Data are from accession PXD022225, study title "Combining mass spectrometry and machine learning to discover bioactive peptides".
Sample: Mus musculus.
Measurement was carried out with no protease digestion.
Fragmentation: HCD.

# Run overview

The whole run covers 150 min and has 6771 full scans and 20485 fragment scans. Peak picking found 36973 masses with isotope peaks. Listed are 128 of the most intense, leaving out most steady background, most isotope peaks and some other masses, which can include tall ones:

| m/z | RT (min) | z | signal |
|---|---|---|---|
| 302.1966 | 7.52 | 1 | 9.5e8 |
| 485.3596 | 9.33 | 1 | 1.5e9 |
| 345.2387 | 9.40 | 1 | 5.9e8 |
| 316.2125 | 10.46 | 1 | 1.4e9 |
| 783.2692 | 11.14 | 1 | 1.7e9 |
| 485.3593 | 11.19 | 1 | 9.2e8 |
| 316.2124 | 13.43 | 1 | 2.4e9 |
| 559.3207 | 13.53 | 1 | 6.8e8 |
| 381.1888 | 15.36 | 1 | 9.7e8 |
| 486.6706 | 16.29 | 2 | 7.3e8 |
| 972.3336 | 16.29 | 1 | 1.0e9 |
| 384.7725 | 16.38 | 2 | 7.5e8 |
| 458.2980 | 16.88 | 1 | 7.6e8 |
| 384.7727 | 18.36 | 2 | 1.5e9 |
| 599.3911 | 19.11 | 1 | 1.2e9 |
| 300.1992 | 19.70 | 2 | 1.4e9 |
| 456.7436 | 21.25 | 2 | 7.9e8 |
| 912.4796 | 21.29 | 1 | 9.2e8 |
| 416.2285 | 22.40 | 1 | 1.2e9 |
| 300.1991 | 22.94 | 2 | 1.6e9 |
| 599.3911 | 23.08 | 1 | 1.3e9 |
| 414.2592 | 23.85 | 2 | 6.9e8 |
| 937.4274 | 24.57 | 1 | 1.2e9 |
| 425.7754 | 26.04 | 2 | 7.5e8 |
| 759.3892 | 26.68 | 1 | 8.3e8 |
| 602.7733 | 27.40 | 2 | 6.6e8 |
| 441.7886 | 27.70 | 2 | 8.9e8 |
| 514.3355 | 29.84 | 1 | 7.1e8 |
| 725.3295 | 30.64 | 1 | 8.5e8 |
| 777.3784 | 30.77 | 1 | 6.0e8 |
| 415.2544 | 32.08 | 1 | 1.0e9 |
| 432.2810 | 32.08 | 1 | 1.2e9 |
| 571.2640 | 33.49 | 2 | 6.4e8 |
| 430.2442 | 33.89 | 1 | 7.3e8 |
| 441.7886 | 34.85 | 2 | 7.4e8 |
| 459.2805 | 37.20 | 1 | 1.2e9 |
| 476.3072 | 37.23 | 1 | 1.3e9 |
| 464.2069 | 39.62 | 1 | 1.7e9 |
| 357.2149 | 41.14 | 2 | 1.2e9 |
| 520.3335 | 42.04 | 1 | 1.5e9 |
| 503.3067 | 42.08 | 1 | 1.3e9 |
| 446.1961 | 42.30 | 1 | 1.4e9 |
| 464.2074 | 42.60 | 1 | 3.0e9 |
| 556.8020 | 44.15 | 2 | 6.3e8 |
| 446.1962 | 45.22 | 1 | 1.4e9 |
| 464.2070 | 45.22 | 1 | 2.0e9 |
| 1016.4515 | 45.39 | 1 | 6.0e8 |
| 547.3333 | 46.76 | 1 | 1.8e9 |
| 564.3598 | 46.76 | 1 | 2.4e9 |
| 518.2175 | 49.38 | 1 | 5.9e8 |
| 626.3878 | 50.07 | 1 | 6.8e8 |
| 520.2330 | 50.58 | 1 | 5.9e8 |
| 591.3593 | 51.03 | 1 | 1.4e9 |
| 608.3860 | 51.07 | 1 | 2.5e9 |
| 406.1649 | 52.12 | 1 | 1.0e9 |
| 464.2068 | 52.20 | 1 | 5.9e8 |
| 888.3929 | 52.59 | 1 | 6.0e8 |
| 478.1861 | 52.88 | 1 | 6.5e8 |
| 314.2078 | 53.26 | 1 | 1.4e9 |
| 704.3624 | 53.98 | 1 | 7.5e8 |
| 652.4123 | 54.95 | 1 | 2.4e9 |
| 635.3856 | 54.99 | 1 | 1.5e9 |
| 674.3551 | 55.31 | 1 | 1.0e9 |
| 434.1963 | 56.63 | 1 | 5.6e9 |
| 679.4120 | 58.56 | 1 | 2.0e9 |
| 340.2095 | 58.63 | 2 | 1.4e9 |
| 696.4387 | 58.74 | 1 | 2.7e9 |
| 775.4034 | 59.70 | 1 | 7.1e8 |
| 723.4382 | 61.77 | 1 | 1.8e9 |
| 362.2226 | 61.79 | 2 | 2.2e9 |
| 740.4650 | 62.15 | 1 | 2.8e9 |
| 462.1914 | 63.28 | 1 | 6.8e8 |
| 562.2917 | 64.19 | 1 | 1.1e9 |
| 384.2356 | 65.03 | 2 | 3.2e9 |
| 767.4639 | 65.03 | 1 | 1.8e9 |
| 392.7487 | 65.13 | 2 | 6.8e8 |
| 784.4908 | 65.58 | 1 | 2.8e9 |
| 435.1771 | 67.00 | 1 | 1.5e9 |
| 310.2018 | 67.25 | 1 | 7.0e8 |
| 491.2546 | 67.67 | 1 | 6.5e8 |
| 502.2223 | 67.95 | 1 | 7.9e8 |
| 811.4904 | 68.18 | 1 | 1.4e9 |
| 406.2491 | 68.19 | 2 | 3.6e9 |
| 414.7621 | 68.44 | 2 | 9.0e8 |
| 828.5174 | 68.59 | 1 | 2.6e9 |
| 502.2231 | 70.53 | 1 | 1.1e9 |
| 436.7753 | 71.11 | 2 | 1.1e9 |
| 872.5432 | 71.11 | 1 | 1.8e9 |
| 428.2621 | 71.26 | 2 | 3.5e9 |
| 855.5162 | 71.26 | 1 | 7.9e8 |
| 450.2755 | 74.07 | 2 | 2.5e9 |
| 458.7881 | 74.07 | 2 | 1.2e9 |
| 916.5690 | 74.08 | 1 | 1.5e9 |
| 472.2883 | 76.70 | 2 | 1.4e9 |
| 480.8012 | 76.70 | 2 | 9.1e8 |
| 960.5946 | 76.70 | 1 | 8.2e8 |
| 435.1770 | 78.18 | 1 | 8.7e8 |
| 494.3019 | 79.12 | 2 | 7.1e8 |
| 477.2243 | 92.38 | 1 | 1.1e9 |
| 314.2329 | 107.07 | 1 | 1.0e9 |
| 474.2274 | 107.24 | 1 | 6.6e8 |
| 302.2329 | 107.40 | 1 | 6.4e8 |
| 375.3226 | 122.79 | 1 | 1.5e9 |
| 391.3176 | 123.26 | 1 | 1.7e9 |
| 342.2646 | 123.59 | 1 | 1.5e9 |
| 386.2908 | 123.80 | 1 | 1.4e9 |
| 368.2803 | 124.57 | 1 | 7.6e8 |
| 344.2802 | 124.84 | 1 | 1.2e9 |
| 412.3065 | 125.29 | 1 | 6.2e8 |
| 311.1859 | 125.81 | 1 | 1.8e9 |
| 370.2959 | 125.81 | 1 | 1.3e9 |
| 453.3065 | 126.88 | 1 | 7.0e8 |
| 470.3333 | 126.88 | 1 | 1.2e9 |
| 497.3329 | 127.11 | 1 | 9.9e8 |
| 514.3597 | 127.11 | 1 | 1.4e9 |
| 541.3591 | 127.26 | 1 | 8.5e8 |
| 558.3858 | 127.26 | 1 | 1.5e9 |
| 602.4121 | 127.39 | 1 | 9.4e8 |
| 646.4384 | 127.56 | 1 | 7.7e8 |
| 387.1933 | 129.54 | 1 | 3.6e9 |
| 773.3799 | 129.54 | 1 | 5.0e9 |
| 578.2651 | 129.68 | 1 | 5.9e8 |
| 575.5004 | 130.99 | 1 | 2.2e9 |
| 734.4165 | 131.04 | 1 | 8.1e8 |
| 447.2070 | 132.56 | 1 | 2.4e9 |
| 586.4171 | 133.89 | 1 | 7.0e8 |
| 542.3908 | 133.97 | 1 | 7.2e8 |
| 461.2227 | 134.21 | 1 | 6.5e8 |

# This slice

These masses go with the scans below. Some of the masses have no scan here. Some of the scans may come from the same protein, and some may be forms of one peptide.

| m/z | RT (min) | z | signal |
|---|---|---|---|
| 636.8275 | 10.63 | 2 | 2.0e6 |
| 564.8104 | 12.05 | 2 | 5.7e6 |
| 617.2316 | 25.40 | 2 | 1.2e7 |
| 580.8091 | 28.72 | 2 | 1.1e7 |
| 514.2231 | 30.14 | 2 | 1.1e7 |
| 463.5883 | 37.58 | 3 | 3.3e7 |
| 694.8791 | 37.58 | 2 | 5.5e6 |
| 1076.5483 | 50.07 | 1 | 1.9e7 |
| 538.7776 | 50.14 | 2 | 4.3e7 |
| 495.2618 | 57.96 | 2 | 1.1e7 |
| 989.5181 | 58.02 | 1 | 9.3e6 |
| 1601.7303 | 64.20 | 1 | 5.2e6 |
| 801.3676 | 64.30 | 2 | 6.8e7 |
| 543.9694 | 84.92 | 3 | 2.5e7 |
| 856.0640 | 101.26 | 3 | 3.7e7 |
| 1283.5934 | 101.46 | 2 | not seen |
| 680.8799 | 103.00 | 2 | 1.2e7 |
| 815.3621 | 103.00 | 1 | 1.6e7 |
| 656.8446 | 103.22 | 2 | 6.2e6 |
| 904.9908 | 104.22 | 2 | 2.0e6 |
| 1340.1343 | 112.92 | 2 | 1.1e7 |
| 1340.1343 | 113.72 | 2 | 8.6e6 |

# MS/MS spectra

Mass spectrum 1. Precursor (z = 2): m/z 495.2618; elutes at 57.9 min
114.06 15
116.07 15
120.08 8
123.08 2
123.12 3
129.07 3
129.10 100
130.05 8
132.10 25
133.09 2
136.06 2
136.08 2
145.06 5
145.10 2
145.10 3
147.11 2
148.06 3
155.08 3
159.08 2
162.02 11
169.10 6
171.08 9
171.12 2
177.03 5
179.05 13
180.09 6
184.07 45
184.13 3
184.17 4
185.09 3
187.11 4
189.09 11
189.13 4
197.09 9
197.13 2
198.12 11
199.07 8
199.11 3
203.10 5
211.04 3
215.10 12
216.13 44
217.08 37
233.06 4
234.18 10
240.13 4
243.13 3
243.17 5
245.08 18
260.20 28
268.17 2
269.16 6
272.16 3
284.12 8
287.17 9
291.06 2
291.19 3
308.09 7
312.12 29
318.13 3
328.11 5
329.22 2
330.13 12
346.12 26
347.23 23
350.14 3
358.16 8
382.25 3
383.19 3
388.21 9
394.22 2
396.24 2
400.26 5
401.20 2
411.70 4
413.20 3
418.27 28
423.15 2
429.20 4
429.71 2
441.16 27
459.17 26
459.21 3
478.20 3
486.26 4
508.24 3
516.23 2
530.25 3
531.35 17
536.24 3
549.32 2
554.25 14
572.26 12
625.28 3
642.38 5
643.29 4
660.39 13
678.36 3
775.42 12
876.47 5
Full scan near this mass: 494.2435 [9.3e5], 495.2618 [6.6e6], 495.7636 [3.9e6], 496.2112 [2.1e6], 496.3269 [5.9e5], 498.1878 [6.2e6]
Plausible peptides:
- [Acetyl]-ATDELASKL (0.99)
Peak identities: y1 = 132.10 | y2 = 260.20 | y3 = 347.23 | y4 = 418.27 | y5 = 531.35 | y6 = 660.39 | y7 = 775.42 | y8 = 876.47 | b1 = 114.06 | b2 = 215.10 | b3 = 330.13 | b4 = 459.17 | b5 = 572.26 | b6 = 643.29 | b8²⁺ = 429.71 | y2-NH3 = 243.17 | y3-H2O = 329.22 | y4-H2O = 400.26 | y6-H2O = 642.38 | b2-H2O = 197.09 | b3-H2O = 312.12 | b4-H2O = 441.16 | b5-H2O = 554.25 | b6-H2O = 625.28 | a2 = 187.11 | precursor-H2O²⁺ = 486.26 | ASK-H2O internal = 269.16 | LAS internal = 272.16 | ASK internal = 287.17 | TDE-H2O internal = 328.11 | TDE internal = 346.12 | DEL internal = 358.16 | ELAS internal = 401.20 | DELA internal = 429.20 | TDEL internal = 459.21

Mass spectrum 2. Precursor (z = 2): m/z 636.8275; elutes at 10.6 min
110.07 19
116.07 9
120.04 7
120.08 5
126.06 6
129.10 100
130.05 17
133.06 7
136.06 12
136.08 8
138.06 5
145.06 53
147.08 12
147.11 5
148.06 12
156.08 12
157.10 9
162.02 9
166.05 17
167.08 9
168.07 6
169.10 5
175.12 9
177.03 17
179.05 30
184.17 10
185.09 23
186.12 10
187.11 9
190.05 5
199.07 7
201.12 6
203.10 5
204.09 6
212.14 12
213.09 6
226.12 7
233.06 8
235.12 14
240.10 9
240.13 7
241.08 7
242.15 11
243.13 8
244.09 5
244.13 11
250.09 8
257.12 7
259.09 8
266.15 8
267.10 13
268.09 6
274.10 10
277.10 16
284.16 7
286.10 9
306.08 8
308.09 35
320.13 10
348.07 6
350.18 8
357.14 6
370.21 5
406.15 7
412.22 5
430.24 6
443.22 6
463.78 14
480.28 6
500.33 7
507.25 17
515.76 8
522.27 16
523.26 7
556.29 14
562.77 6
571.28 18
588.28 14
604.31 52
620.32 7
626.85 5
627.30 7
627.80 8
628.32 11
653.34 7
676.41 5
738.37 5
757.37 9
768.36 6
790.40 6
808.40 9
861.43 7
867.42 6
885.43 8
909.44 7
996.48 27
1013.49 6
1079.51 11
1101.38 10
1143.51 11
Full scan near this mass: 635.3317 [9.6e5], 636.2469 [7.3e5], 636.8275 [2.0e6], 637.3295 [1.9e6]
Plausible peptides:
- PSVQAHHQQQL (0.99)
Peak identities: y5 = 653.34 | y6 = 790.40 | y7 = 861.43 | b2 = 185.09 | b3 = 284.16 | b4 = 412.22 | b6 = 620.32 | b7 = 757.37 | b8 = 885.43 | b8²⁺ = 443.22 | b9 = 1013.49 | b9²⁺ = 507.25 | b10²⁺ = 571.28 | y2-H2O = 242.15 | y2-NH3 = 243.13 | y3-H2O = 370.21 | b2-H2O = 167.08 | b3-H2O = 266.15 | b10-NH3²⁺ = 562.77 | a2 = 157.10 | precursor-NH3²⁺ = 628.32 | immonium H = 110.07

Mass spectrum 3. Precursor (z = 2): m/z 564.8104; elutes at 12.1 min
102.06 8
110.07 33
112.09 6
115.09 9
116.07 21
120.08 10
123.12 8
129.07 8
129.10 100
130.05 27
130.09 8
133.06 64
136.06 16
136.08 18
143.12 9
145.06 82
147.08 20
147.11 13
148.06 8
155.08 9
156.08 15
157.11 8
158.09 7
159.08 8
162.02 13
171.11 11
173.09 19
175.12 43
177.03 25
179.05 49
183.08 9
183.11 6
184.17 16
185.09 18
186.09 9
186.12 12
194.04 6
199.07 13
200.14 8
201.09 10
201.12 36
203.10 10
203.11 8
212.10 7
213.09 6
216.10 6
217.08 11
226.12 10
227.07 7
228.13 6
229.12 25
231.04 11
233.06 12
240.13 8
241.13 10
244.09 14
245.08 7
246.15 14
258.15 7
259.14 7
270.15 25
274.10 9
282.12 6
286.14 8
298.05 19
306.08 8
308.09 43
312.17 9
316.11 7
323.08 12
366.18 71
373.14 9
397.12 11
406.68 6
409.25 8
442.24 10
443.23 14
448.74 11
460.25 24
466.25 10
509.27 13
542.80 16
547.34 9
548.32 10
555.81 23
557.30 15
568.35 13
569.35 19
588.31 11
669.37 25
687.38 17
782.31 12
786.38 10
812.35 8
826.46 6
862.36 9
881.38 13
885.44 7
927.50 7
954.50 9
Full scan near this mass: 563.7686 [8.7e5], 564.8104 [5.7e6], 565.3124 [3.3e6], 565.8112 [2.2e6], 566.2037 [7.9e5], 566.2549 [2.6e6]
Plausible peptides:
- [Acetyl]-AATRVQPSTR (0.90)
Peak identities: y1 = 175.12 | y4 = 460.25 | y5 = 588.31 | y6 = 687.38 | b2 = 185.09 | b3 = 286.14 | b4 = 442.24 | b6 = 669.37 | b9 = 954.50 | y1-H2O = 157.11 | y1-NH3 = 158.09 | y2-NH3 = 259.14 | y4-NH3 = 443.23 | y7-NH3 = 826.46 | y8-NH3 = 927.50 | a3 = 258.15 | precursor-H2O²⁺ = 555.81 | immonium R-NH3 = 112.09

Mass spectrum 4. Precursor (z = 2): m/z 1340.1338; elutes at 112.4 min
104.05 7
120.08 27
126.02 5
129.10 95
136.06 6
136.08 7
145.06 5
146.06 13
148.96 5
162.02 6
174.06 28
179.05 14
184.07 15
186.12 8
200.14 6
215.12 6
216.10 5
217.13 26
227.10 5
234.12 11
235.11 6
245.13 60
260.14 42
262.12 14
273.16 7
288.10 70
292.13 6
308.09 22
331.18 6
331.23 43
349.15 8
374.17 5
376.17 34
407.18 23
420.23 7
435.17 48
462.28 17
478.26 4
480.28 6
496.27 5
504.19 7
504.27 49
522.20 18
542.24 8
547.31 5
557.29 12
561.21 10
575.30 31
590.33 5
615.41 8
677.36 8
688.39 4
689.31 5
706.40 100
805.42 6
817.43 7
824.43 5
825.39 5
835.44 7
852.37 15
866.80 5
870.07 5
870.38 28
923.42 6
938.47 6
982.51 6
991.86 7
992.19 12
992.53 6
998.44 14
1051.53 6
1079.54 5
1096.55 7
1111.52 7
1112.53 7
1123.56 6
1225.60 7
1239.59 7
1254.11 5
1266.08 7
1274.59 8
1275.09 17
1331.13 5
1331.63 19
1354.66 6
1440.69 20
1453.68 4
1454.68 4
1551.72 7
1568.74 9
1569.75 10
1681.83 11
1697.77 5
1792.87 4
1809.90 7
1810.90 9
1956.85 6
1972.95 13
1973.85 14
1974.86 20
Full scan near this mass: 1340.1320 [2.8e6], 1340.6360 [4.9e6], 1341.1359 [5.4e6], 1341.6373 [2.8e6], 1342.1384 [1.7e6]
Plausible peptides:
- [Acetyl]-MNFSGKYQLQSQENFEPFMKAI (0.99)
Peak identities: y3 = 331.23 | y4 = 462.28 | y6 = 706.40 | y7 = 835.44 | y8 = 982.51 | y9 = 1096.55 | y10 = 1225.60 | y12 = 1440.69 | y13 = 1568.74 | y14 = 1681.83 | y15 = 1809.90 | y16 = 1972.95 | y18²⁺ = 1079.54 | b1 = 174.06 | b2 = 288.10 | b3 = 435.17 | b4 = 522.20 | b7 = 870.38 | b8 = 998.44 | b9 = 1111.52 | b10 = 1239.59 | b12 = 1454.68 | b14 = 1697.77 | b21²⁺ = 1274.59 | y7-H2O = 817.43 | y13-NH3 = 1551.72 | y15-NH3 = 1792.87 | b4-H2O = 504.19 | b5-H2O = 561.21 | b6-H2O = 689.31 | b7-H2O = 852.37 | b16-NH3 = 1956.85 | b21-NH3²⁺ = 1266.08 | a1 = 146.06 | a3 = 407.18 | precursor-H2O²⁺ = 1331.13 | precursor-NH3²⁺ = 1331.63 | SG internal = 145.06 | GK internal = 186.12 | KA internal = 200.14 | QS internal = 216.10 | PF-CO internal = 217.13 | EP internal = 227.10 | NF-CO internal = 234.12 | FS internal = 235.11 | PF internal = 245.13 | MK internal = 260.14 | NF internal = 262.12 | SGK internal = 273.16 | YQ internal = 292.13 | MKA internal = 331.18 | NFS internal = 349.15 | FEP internal = 374.17 | PFM internal = 376.17 | KYQ internal = 420.23 | PFMK internal = 504.27 | PFMKA internal = 575.30 | immonium M = 104.05 | immonium F = 120.08 | immonium Y = 136.08 | b9 isotope = 1112.53 | b21²⁺ isotope = 1275.09 | y13 isotope = 1569.75 | y15 isotope = 1810.90

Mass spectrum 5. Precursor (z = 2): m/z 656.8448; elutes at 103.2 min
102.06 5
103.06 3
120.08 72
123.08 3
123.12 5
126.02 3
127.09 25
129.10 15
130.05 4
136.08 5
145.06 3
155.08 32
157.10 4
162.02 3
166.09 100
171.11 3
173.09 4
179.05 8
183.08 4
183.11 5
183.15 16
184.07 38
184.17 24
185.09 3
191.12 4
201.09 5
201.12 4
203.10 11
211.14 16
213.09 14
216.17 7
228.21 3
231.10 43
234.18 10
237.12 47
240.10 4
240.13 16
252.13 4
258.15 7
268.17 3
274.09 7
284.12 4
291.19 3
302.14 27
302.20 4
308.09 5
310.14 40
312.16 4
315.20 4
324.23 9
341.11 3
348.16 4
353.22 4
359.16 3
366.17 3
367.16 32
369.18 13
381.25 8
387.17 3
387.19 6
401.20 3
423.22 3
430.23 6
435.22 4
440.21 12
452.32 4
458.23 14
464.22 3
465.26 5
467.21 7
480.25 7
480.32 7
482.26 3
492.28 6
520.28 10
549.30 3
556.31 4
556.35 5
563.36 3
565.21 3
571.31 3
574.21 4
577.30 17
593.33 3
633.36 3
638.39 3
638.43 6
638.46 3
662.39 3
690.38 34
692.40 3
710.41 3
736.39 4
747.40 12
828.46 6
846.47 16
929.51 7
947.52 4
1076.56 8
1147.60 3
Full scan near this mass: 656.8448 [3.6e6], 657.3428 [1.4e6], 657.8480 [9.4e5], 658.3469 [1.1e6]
Plausible peptides:
- GPPDPILGVTEAF (0.99)
Peak identities: y1 = 166.09 | y2 = 237.12 | y3 = 366.17 | y4 = 467.21 | y7 = 736.39 | b2 = 155.08 | b3 = 252.13 | b4 = 367.16 | b5 = 464.22 | b6 = 577.30 | b7 = 690.38 | b8 = 747.40 | b9 = 846.47 | b10 = 947.52 | b11 = 1076.56 | b12 = 1147.60 | y3-H2O = 348.16 | b9-H2O = 828.46 | b10-H2O = 929.51 | a2 = 127.09 | a6 = 549.30 | a7 = 662.39 | GV-CO internal = 129.10 | GV internal = 157.10 | LG internal = 171.11 | EA-CO internal = 173.09 | EA-H2O internal = 183.08 | VT-H2O internal = 183.11 | PI-CO internal = 183.15 | PD-CO internal = 185.09 | EA internal = 201.09 | VT internal = 201.12 | TE-CO internal = 203.10 | PI internal = 211.14 | PD internal = 213.09 | TE internal = 231.10 | GVT-H2O internal = 240.13 | GVT internal = 258.15 | TEA-H2O internal = 284.12 | TEA internal = 302.14 | PPD internal = 310.14 | PIL internal = 324.23 | PILG internal = 381.25 | GVTE internal = 387.19 | VTEA internal = 401.20 | PDPI internal = 423.22 | PILGV internal = 480.32 | PPDPI internal = 520.28 | PDPILG internal = 593.33 | PPDPIL internal = 633.36 | immonium E = 102.06 | immonium F = 120.08

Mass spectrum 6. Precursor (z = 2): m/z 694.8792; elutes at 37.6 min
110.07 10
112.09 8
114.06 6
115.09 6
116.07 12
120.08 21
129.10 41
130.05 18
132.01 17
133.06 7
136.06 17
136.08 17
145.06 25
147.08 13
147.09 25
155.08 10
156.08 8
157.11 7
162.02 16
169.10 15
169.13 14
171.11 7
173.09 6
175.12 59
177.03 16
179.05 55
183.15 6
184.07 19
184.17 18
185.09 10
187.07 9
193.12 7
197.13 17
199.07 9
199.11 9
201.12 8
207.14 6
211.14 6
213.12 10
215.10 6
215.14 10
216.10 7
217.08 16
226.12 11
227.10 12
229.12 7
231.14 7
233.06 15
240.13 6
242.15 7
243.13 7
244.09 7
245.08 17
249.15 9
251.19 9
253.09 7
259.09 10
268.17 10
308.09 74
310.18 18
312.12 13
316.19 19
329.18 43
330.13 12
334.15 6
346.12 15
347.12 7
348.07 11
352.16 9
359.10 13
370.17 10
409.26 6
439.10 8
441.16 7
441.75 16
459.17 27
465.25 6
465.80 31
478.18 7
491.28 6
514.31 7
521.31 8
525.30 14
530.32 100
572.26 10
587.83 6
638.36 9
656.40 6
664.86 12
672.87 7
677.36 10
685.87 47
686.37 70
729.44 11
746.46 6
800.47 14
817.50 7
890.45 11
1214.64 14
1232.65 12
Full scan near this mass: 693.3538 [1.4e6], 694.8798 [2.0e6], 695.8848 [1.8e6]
Relative to scan 1, this peptide measures about 399.23 Da heavier. Shared peaks include that scan's b1, b2, b3, b4 and b5. Moved by the same mass: that scan's y3 to 746.46 (y6 here), y4 to 817.50 (y7 here).
Plausible peptides:
- [Acetyl]-ATDELASKLSRR (0.99)
Peak identities: y1 = 175.12 | y6 = 746.46 | y7 = 817.50 | y7²⁺ = 409.26 | y8²⁺ = 465.80 | y9²⁺ = 530.32 | y10²⁺ = 587.83 | y11²⁺ = 638.36 | b1 = 114.06 | b2 = 215.10 | b3 = 330.13 | b4 = 459.17 | b5 = 572.26 | b11 = 1214.64 | y1-H2O = 157.11 | y4-NH3 = 514.31 | y6-NH3 = 729.44 | y7-NH3 = 800.47 | y9-H2O²⁺ = 521.31 | b3-H2O = 312.12 | b4-H2O = 441.16 | precursor-H2O²⁺ = 685.87 | precursor-NH3²⁺ = 686.37 | TDE internal = 346.12 | immonium R-NH3 = 112.09

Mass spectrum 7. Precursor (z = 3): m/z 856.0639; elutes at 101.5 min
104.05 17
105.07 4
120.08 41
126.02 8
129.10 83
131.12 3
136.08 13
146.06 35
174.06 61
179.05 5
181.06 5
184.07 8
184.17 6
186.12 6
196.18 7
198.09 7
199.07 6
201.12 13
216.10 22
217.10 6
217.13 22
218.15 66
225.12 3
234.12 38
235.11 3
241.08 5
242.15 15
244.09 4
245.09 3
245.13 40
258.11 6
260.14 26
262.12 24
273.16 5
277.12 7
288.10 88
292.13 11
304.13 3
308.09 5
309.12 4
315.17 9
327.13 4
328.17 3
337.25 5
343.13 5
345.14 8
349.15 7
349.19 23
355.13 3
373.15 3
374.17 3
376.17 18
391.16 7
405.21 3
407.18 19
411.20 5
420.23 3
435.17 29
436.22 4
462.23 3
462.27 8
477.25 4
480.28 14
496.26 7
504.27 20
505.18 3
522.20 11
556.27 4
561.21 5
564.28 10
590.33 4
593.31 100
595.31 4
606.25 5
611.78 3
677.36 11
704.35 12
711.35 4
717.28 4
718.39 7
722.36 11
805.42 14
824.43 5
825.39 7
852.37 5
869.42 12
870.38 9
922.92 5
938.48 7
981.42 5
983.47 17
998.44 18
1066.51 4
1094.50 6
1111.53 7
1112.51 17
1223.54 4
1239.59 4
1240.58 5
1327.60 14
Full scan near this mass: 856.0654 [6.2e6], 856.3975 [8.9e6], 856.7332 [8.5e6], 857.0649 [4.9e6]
Against scan 4, the neutral mass is about 113.08 Da lighter. The peaks in common include that scan's b1, b2, b3, b4, b7, b8, b9 and b10. Shifted by that mass: that scan's y3 to 218.15 (y2 here), y4 to 349.19 (y3 here), y6 to 593.31 (y5 here), y7 to 722.36 (y6 here), y8 to 869.42 (y7 here).
Plausible peptides:
- [Acetyl]-MNFSGKYQLQSQENFEPFMKA (0.99)
Peak identities: y2 = 218.15 | y3 = 349.19 | y4 = 496.26 | y5 = 593.31 | y6 = 722.36 | y7 = 869.42 | y8 = 983.47 | y9 = 1112.51 | y10 = 1240.58 | y11 = 1327.60 | y18²⁺ = 1066.51 | y18³⁺ = 711.35 | b1 = 174.06 | b2 = 288.10 | b3 = 435.17 | b4 = 522.20 | b7 = 870.38 | b8 = 998.44 | b9 = 1111.53 | b9²⁺ = 556.27 | b10 = 1239.59 | b15²⁺ = 922.92 | y2-NH3 = 201.12 | y6-H2O = 704.35 | y10-NH3 = 1223.54 | b4-NH3 = 505.18 | b5-H2O = 561.21 | b7-H2O = 852.37 | b8-NH3 = 981.42 | b9-NH3 = 1094.50 | b10-NH3²⁺ = 611.78 | a1 = 146.06 | a3 = 407.18 | GK internal = 186.12 | QS-H2O internal = 198.09 | QS internal = 216.10 | FS-H2O internal = 217.10 | PF-CO internal = 217.13 | NF-CO internal = 234.12 | FS internal = 235.11 | QL internal = 242.15 | EN internal = 244.09 | PF internal = 245.13 | QE internal = 258.11 | MK internal = 260.14 | NF internal = 262.12 | SGK internal = 273.16 | FE internal = 277.12 | YQ internal = 292.13 | SQE-H2O internal = 327.13 | SQE internal = 345.14 | NFS internal = 349.15 | ENF-H2O internal = 373.15 | FEP internal = 374.17 | PFM internal = 376.17 | ENF internal = 391.16 | YQL internal = 405.21 | KYQ internal = 420.23 | SGKY internal = 436.22 | GKYQ internal = 477.25 | PFMK internal = 504.27 | immonium M = 104.05 | immonium F = 120.08 | immonium Y = 136.08

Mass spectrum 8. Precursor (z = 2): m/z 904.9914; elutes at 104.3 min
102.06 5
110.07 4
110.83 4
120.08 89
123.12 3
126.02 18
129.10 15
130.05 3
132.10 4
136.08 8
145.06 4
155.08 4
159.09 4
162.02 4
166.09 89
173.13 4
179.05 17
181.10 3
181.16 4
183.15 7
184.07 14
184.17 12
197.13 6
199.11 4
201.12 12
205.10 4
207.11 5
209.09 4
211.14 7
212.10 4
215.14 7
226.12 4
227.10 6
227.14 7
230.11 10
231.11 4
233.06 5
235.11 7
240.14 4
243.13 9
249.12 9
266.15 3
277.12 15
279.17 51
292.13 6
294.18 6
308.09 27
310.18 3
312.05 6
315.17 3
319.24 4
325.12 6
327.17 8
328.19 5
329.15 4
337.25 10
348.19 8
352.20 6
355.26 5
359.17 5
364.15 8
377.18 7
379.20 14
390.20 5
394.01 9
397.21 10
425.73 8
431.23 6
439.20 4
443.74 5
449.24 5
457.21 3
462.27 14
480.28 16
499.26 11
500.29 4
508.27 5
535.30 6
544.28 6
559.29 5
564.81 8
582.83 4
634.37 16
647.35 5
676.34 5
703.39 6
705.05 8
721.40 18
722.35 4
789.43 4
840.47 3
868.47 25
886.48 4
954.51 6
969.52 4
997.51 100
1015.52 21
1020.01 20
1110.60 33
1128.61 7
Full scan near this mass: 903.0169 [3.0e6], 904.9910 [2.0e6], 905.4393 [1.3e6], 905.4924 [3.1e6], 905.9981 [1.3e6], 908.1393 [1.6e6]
Plausible peptides: not identified

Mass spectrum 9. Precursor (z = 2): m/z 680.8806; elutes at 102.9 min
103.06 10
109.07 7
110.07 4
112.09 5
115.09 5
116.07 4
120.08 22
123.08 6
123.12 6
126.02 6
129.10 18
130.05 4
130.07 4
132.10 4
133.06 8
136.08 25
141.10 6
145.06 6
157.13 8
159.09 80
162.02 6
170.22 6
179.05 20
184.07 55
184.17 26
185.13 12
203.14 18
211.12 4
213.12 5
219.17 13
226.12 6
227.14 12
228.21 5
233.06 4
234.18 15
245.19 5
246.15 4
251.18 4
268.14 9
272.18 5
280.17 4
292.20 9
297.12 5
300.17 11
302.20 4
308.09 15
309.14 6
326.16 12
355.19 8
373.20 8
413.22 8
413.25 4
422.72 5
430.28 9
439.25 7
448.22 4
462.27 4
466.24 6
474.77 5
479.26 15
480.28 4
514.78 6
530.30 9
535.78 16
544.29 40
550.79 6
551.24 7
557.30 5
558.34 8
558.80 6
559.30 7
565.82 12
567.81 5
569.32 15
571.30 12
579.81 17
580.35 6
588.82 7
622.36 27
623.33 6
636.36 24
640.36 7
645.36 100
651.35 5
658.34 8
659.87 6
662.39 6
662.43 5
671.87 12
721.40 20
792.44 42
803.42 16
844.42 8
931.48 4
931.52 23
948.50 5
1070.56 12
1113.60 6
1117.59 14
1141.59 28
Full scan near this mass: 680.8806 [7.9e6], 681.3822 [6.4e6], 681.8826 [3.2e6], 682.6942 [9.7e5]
Plausible peptides:
- [Acetyl]-ALWRAYQRALA (0.99)
Peak identities: y2 = 203.14 | y4 = 430.28 | y5 = 558.34 | y6 = 721.40 | y7 = 792.44 | y8²⁺ = 474.77 | y9²⁺ = 567.81 | b2 = 227.14 | b3 = 413.22 | b4 = 569.32 | b5 = 640.36 | b6 = 803.42 | b7 = 931.48 | b7²⁺ = 466.24 | b8²⁺ = 544.29 | b9²⁺ = 579.81 | b10²⁺ = 636.36 | y2-H2O = 185.13 | y4-NH3 = 413.25 | y8-NH3 = 931.52 | y9-NH3 = 1117.59 | y9-NH3²⁺ = 559.30 | b5-NH3 = 623.33 | b8-NH3 = 1070.56 | b8-NH3²⁺ = 535.78 | b9-NH3 = 1141.59 | b9-NH3²⁺ = 571.30 | precursor-H2O²⁺ = 671.87 | LW-CO internal = 272.18 | LW internal = 300.17 | immonium R-NH3 = 112.09 | immonium Y = 136.08 | immonium W = 159.09

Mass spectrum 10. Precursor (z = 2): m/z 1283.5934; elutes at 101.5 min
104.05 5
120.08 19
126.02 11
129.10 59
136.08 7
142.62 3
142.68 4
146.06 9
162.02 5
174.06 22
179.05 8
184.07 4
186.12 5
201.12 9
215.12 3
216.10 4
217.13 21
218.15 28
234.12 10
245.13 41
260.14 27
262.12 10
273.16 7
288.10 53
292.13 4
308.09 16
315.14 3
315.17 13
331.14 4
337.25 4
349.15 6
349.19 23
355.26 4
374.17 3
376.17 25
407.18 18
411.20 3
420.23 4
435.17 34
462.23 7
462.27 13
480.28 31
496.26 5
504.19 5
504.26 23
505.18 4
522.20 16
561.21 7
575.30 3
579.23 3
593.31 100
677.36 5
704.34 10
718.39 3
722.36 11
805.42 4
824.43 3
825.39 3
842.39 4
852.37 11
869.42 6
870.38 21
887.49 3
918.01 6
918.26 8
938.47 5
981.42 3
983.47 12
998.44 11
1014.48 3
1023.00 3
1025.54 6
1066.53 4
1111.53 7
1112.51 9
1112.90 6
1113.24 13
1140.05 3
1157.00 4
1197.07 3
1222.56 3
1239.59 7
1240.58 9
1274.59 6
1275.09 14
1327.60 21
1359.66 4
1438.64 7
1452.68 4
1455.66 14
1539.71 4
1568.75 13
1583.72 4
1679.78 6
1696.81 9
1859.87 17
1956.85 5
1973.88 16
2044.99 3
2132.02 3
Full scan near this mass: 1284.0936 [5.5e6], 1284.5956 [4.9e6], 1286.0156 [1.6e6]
Same neutral mass as scan 7, at another charge and at about the same time. The peaks in common include scan 7's y4, y5, y6, y7, y8, y9, y10 and y11.
Plausible peptides:
- [Acetyl]-MNFSGKYQLQSQENFEPFMKA (0.99)
Peak identities: y2 = 218.15 | y3 = 349.19 | y4 = 496.26 | y5 = 593.31 | y6 = 722.36 | y7 = 869.42 | y8 = 983.47 | y9 = 1112.51 | y10 = 1240.58 | y11 = 1327.60 | y12 = 1455.66 | y13 = 1568.75 | y14 = 1696.81 | y15 = 1859.87 | y17 = 2044.99 | y17²⁺ = 1023.00 | y18 = 2132.02 | y19²⁺ = 1140.05 | y20²⁺ = 1197.07 | b1 = 174.06 | b2 = 288.10 | b3 = 435.17 | b4 = 522.20 | b5 = 579.23 | b7 = 870.38 | b8 = 998.44 | b9 = 1111.53 | b10 = 1239.59 | b13 = 1583.72 | b16 = 1973.88 | y2-NH3 = 201.12 | y6-H2O = 704.34 | y12-NH3 = 1438.64 | y17-NH3²⁺ = 1014.48 | b4-H2O = 504.19 | b4-NH3 = 505.18 | b5-H2O = 561.21 | b7-H2O = 852.37 | b8-NH3 = 981.42 | b10-NH3 = 1222.56 | b16-NH3 = 1956.85 | a1 = 146.06 | a3 = 407.18 | a7 = 842.39 | precursor-H2O²⁺ = 1274.59 | precursor-NH3²⁺ = 1275.09 | GK internal = 186.12 | QS internal = 216.10 | PF-CO internal = 217.13 | NF-CO internal = 234.12 | PF internal = 245.13 | MK internal = 260.14 | NF internal = 262.12 | SGK internal = 273.16 | YQ internal = 292.13 | NFS-H2O internal = 331.14 | NFS internal = 349.15 | FEP internal = 374.17 | PFM internal = 376.17 | KYQ internal = 420.23 | PFMK internal = 504.26 | immonium M = 104.05 | immonium F = 120.08 | immonium Y = 136.08

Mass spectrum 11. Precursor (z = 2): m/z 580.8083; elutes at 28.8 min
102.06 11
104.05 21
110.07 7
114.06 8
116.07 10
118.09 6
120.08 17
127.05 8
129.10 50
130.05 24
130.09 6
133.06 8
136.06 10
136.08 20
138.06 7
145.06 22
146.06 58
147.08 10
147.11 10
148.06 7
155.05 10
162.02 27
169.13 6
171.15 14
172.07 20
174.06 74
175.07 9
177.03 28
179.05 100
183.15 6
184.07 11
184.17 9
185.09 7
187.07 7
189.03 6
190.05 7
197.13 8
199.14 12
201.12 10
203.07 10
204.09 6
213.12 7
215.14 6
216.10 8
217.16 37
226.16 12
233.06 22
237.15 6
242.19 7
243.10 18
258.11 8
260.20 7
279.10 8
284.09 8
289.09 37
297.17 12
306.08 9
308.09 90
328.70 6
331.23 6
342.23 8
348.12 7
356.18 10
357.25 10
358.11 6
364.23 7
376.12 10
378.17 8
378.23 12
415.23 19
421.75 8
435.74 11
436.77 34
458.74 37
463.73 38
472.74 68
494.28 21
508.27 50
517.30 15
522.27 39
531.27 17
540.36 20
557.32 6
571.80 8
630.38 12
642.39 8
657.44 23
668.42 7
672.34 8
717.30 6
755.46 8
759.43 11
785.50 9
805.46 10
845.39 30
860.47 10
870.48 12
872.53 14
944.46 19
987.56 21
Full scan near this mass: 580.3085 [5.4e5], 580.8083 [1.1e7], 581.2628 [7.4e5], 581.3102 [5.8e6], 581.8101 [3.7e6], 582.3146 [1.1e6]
Plausible peptides:
- [Acetyl]-MDSQGRKVVV (0.99)
Peak identities: y1 = 118.09 | y2 = 217.16 | y6 = 657.44 | y7 = 785.50 | y8 = 872.53 | y8²⁺ = 436.77 | y9 = 987.56 | y9²⁺ = 494.28 | b1 = 174.06 | b2 = 289.09 | b3 = 376.12 | b6 = 717.30 | b7 = 845.39 | b8 = 944.46 | b8²⁺ = 472.74 | b9²⁺ = 522.27 | y2-H2O = 199.14 | b3-H2O = 358.11 | b8-H2O²⁺ = 463.73 | a1 = 146.06 | a3 = 348.12 | precursor-H2O²⁺ = 571.80 | GRK internal = 342.23 | immonium M = 104.05

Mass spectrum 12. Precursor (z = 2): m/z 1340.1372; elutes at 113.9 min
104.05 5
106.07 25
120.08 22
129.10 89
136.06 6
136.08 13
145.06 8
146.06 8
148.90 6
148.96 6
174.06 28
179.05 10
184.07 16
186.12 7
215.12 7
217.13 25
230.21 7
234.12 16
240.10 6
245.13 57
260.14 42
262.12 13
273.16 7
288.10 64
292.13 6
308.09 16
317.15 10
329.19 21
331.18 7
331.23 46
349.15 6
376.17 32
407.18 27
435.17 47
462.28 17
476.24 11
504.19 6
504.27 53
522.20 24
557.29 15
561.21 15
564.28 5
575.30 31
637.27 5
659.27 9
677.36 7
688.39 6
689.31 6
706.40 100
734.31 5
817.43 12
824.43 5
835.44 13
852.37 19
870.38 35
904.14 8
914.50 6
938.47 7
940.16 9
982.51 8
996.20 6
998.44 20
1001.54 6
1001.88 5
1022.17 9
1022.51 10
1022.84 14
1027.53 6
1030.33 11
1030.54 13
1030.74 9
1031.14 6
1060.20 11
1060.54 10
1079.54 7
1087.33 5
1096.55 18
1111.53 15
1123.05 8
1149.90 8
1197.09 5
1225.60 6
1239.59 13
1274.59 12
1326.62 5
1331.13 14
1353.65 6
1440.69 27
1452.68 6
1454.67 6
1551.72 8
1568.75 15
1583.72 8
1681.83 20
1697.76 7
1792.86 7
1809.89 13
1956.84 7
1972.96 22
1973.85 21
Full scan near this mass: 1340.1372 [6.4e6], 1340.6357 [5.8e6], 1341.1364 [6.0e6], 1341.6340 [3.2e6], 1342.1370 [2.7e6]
The same precursor as scan 4, but 2 min later. Recurring here: that scan's y9, y10, y12, y13, y14, y15, y16 and y18²⁺.
Plausible peptides:
- [Acetyl]-MNFSGKYQLQSQENFEPFMKAI (0.99)
Peak identities: y3 = 331.23 | y4 = 462.28 | y6 = 706.40 | y7 = 835.44 | y8 = 982.51 | y9 = 1096.55 | y10 = 1225.60 | y11 = 1353.65 | y12 = 1440.69 | y13 = 1568.75 | y14 = 1681.83 | y15 = 1809.89 | y16 = 1972.96 | y18²⁺ = 1079.54 | y19²⁺ = 1123.05 | b1 = 174.06 | b2 = 288.10 | b3 = 435.17 | b4 = 522.20 | b7 = 870.38 | b8 = 998.44 | b9 = 1111.53 | b10 = 1239.59 | b11 = 1326.62 | b12 = 1454.67 | b13 = 1583.72 | b14 = 1697.76 | b21²⁺ = 1274.59 | y7-H2O = 817.43 | y13-NH3 = 1551.72 | y15-NH3 = 1792.86 | b4-H2O = 504.19 | b5-H2O = 561.21 | b6-H2O = 689.31 | b7-H2O = 852.37 | b16-NH3 = 1956.84 | a1 = 146.06 | a3 = 407.18 | precursor-H2O²⁺ = 1331.13 | SG internal = 145.06 | GK internal = 186.12 | PF-CO internal = 217.13 | NF-CO internal = 234.12 | PF internal = 245.13 | MK internal = 260.14 | NF internal = 262.12 | SGK internal = 273.16 | YQ internal = 292.13 | MKA internal = 331.18 | NFS internal = 349.15 | PFM internal = 376.17 | PFMK internal = 504.27 | PFMKA internal = 575.30 | immonium M = 104.05 | immonium F = 120.08 | immonium Y = 136.08

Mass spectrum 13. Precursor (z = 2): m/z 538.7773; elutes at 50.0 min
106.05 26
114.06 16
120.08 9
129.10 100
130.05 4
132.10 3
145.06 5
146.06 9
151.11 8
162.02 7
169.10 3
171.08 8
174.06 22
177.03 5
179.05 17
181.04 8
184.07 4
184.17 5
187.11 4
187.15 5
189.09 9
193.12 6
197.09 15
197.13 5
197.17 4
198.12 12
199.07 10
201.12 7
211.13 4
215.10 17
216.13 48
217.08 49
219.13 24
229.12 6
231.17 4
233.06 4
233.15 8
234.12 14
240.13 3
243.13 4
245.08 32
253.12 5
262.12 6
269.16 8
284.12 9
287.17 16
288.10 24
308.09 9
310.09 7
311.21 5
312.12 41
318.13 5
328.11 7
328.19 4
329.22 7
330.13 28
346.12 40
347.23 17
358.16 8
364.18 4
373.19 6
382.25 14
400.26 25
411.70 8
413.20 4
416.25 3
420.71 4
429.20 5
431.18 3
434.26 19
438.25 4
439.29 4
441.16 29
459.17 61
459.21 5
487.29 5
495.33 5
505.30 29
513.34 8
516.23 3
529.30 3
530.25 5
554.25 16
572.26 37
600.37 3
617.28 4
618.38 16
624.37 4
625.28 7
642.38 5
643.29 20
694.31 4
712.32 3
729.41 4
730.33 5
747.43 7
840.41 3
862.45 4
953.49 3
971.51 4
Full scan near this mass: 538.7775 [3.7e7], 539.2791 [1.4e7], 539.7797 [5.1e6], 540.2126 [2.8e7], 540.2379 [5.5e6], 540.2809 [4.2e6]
Compared with scan 1, this peptide measures about 87.03 Da heavier. Shared peaks include scan 1's b1, b2, b3, b4, b5 and b6. Shifted by that mass: scan 1's y1 to 219.13 (y2 here), y2 to 347.23 (y3 here), y3 to 434.26 (y4 here), y4 to 505.30 (y5 here), y5 to 618.38 (y6 here).
Plausible peptides:
- [Acetyl]-ATDELASKLS (0.99)
Peak identities: y1 = 106.05 | y2 = 219.13 | y3 = 347.23 | y4 = 434.26 | y5 = 505.30 | y6 = 618.38 | y7 = 747.43 | y8 = 862.45 | b1 = 114.06 | b2 = 215.10 | b3 = 330.13 | b4 = 459.17 | b5 = 572.26 | b6 = 643.29 | b7 = 730.33 | b9 = 971.51 | y2-H2O = 201.12 | y3-H2O = 329.22 | y4-H2O = 416.25 | y5-H2O = 487.29 | y6-H2O = 600.37 | y7-H2O = 729.41 | b2-H2O = 197.09 | b3-H2O = 312.12 | b4-H2O = 441.16 | b5-H2O = 554.25 | b6-H2O = 625.28 | b7-H2O = 712.32 | b8-H2O = 840.41 | b8-H2O²⁺ = 420.71 | b9-H2O = 953.49 | a2 = 187.11 | a4 = 431.18 | TD-CO internal = 189.09 | SK-H2O internal = 198.12 | TD-H2O internal = 199.07 | SK internal = 216.13 | TD internal = 217.08 | EL internal = 243.13 | DE internal = 245.08 | ASK-H2O internal = 269.16 | ASK internal = 287.17 | TDE-H2O internal = 328.11 | TDE internal = 346.12 | DEL internal = 358.16 | LASK internal = 400.26 | DELA internal = 429.20 | TDEL internal = 459.21

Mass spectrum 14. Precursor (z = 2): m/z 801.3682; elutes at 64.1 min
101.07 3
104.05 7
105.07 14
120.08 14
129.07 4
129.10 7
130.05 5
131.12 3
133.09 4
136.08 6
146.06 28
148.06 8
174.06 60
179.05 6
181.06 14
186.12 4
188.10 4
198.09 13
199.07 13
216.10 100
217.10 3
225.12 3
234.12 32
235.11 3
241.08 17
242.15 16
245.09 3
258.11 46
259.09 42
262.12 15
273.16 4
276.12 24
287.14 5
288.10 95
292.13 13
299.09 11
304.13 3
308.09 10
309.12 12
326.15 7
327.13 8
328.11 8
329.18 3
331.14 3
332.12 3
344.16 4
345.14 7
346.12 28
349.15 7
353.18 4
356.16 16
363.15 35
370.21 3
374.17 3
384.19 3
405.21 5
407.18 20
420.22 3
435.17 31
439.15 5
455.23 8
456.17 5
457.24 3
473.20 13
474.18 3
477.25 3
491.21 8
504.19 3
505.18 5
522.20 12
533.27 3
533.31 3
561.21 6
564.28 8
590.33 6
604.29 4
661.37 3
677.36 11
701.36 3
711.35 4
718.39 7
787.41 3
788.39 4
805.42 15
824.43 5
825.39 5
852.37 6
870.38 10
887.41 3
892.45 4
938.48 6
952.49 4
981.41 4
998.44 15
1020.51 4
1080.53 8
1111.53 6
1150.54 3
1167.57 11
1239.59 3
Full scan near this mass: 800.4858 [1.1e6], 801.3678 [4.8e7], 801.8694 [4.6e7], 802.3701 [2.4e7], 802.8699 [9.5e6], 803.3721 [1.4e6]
Compared with scan 7, the neutral mass is about 964.45 Da lighter. The peaks in common include that scan's b1, b2, b3, b4, b7, b8, b9 and b10. Shifted by that mass: scan 7's y9 to 148.06 (y1 here), y11 to 363.15 (y3 here).
Plausible peptides:
- [Acetyl]-MNFSGKYQLQSQE (0.99)
Peak identities: y1 = 148.06 | y2 = 276.12 | y3 = 363.15 | y4 = 491.21 | y5 = 604.29 | y9 = 1080.53 | y10 = 1167.57 | b1 = 174.06 | b2 = 288.10 | b3 = 435.17 | b4 = 522.20 | b7 = 870.38 | b8 = 998.44 | b9 = 1111.53 | b10 = 1239.59 | y1-H2O = 130.05 | y2-H2O = 258.11 | y2-NH3 = 259.09 | y3-H2O = 345.14 | y3-NH3 = 346.12 | y4-H2O = 473.20 | y4-NH3 = 474.18 | y10-NH3 = 1150.54 | b4-H2O = 504.19 | b4-NH3 = 505.18 | b5-H2O = 561.21 | b7-H2O = 852.37 | b8-NH3 = 981.41 | a1 = 146.06 | a3 = 407.18 | GK internal = 186.12 | QS-CO internal = 188.10 | QS-H2O internal = 198.09 | QS internal = 216.10 | FS-H2O internal = 217.10 | NF-CO internal = 234.12 | FS internal = 235.11 | QL internal = 242.15 | NF internal = 262.12 | SGK internal = 273.16 | YQ internal = 292.13 | QSQ-H2O internal = 326.15 | LQS internal = 329.18 | NFS-H2O internal = 331.14 | QSQ internal = 344.16 | NFS internal = 349.15 | QLQ internal = 370.21 | YQL internal = 405.21 | KYQ internal = 420.22 | QLQS internal = 457.24 | GKYQ internal = 477.25 | YQLQ internal = 533.27 | KYQL internal = 533.31 | immonium Q = 101.07 | immonium M = 104.05 | immonium F = 120.08 | immonium Y = 136.08

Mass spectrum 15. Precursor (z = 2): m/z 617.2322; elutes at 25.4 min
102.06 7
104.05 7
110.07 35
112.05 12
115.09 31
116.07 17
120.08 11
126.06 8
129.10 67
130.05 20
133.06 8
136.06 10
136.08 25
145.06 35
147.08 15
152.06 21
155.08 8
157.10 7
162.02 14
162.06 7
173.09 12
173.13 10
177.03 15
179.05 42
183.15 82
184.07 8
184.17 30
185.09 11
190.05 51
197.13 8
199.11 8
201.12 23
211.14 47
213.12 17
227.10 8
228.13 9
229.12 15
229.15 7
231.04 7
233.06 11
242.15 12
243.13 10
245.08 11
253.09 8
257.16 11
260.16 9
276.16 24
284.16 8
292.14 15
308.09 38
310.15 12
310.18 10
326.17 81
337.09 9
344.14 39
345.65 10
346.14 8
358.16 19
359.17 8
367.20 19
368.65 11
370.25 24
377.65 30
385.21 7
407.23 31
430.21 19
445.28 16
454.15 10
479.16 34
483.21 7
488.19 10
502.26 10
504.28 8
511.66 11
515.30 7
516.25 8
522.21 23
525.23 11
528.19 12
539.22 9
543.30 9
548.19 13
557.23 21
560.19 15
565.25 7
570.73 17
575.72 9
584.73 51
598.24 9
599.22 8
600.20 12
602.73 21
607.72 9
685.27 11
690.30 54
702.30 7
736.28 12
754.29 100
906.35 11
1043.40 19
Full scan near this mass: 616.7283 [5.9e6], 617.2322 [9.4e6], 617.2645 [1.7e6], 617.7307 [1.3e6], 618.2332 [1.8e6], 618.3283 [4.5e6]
Plausible peptides: unknown

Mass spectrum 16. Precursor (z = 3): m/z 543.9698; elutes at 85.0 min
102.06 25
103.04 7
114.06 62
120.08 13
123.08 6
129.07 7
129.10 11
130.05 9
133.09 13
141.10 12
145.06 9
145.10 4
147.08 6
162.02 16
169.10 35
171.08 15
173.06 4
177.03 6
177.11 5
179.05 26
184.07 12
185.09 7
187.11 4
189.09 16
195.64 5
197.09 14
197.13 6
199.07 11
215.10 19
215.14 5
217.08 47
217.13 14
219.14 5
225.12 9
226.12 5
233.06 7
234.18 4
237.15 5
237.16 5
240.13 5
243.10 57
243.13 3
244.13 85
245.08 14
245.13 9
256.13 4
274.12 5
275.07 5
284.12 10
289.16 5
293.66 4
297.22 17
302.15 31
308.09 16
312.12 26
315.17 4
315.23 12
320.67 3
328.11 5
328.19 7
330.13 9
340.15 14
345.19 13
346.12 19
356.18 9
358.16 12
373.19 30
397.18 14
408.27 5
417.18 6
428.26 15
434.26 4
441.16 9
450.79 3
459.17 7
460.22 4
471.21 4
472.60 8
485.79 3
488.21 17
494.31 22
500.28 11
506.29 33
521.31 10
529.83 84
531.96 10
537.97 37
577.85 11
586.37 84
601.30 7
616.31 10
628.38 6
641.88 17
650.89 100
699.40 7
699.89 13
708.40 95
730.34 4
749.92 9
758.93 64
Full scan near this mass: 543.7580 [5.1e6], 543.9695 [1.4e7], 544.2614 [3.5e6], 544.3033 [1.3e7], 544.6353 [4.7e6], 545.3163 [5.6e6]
Compared with scan 6, the neutral mass is about 241.14 Da heavier. Shared peaks include that scan's b1, b2, b3 and b4. Shifted by that mass, divided by the ion's charge: that scan's y7²⁺ to 529.83 (y9²⁺ here), y8²⁺ to 586.37 (y10²⁺ here), y9²⁺ to 650.89 (y11²⁺ here), y10²⁺ to 708.40 (y12²⁺ here), y11²⁺ to 758.93 (y13²⁺ here).
Plausible peptides:
- [Acetyl]-ATDELASKLSRRLQ (0.99)
Peak identities: y1 = 147.08 | y7²⁺ = 450.79 | y8²⁺ = 494.31 | y9²⁺ = 529.83 | y10²⁺ = 586.37 | y11²⁺ = 650.89 | y11³⁺ = 434.26 | y12²⁺ = 708.40 | y12³⁺ = 472.60 | y13²⁺ = 758.93 | y13³⁺ = 506.29 | b1 = 114.06 | b2 = 215.10 | b3 = 330.13 | b4 = 459.17 | y1-H2O = 129.07 | y1-NH3 = 130.05 | y2-NH3 = 243.13 | y8-NH3²⁺ = 485.79 | y9-NH3²⁺ = 521.31 | y10-NH3²⁺ = 577.85 | y11-H2O²⁺ = 641.88 | y12-H2O²⁺ = 699.40 | y12-NH3²⁺ = 699.89 | y13-H2O²⁺ = 749.92 | b2-H2O = 197.09 | b3-H2O = 312.12 | b4-H2O = 441.16 | a2 = 187.11 | precursor-H2O³⁺ = 537.97 | TD-CO internal = 189.09 | TD-H2O internal = 199.07 | TD internal = 217.08 | DE internal = 245.08 | TDE-H2O internal = 328.11 | DEL-H2O internal = 340.15 | TDE internal = 346.12 | DEL internal = 358.16 | immonium E = 102.06

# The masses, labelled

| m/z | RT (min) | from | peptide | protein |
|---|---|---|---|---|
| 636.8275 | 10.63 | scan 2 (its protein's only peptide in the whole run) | PSVQAHHQQQL | Atxn2 (rests on one peptide) |
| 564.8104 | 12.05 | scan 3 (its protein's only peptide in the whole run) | [Acetyl]-AATRVQPSTR | Aldh16a1 (rests on one peptide) |
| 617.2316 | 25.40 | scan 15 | unassigned | - |
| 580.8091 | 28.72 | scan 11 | [Acetyl]-MDSQGRKVVV | Actr2 |
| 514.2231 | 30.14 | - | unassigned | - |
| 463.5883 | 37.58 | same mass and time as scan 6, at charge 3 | [Acetyl]-ATDELASKLSRR | Efhd2 |
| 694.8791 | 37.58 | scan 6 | [Acetyl]-ATDELASKLSRR | Efhd2 |
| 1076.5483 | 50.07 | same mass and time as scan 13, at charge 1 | [Acetyl]-ATDELASKLS | Efhd2 |
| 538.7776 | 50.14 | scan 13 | [Acetyl]-ATDELASKLS | Efhd2 |
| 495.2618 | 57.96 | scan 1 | [Acetyl]-ATDELASKL | Efhd2 |
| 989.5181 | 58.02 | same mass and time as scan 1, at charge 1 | [Acetyl]-ATDELASKL | Efhd2 |
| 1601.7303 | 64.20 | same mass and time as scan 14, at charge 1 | [Acetyl]-MNFSGKYQLQSQE | Fabp1 |
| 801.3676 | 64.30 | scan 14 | [Acetyl]-MNFSGKYQLQSQE | Fabp1 |
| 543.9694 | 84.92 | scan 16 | [Acetyl]-ATDELASKLSRRLQ | Efhd2 |
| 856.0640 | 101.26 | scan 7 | [Acetyl]-MNFSGKYQLQSQENFEPFMKA | Fabp1 |
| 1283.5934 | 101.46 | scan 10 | [Acetyl]-MNFSGKYQLQSQENFEPFMKA | Fabp1 |
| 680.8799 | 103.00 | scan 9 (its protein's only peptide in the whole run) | [Acetyl]-ALWRAYQRALA | Mpv17 (rests on one peptide) |
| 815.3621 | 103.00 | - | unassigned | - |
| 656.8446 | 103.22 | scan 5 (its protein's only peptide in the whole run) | GPPDPILGVTEAF | Got2 (rests on one peptide) |
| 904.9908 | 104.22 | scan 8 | unassigned | - |
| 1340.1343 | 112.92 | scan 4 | [Acetyl]-MNFSGKYQLQSQENFEPFMKAI | Fabp1 |
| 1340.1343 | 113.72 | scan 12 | [Acetyl]-MNFSGKYQLQSQENFEPFMKAI | Fabp1 |

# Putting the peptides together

- Scans 1, 6, 13 and 16: 4 peptides of EF-hand domain-containing protein D2 (Efhd2, Q9D8Y0). These scans cover residues 2-15 of its 240 residues.
- Scans 4, 7, 10, 12 and 14: 3 peptides of Fatty acid-binding protein, liver (Fabp1, P12710). These scans cover residues 1-22 of its 127 residues.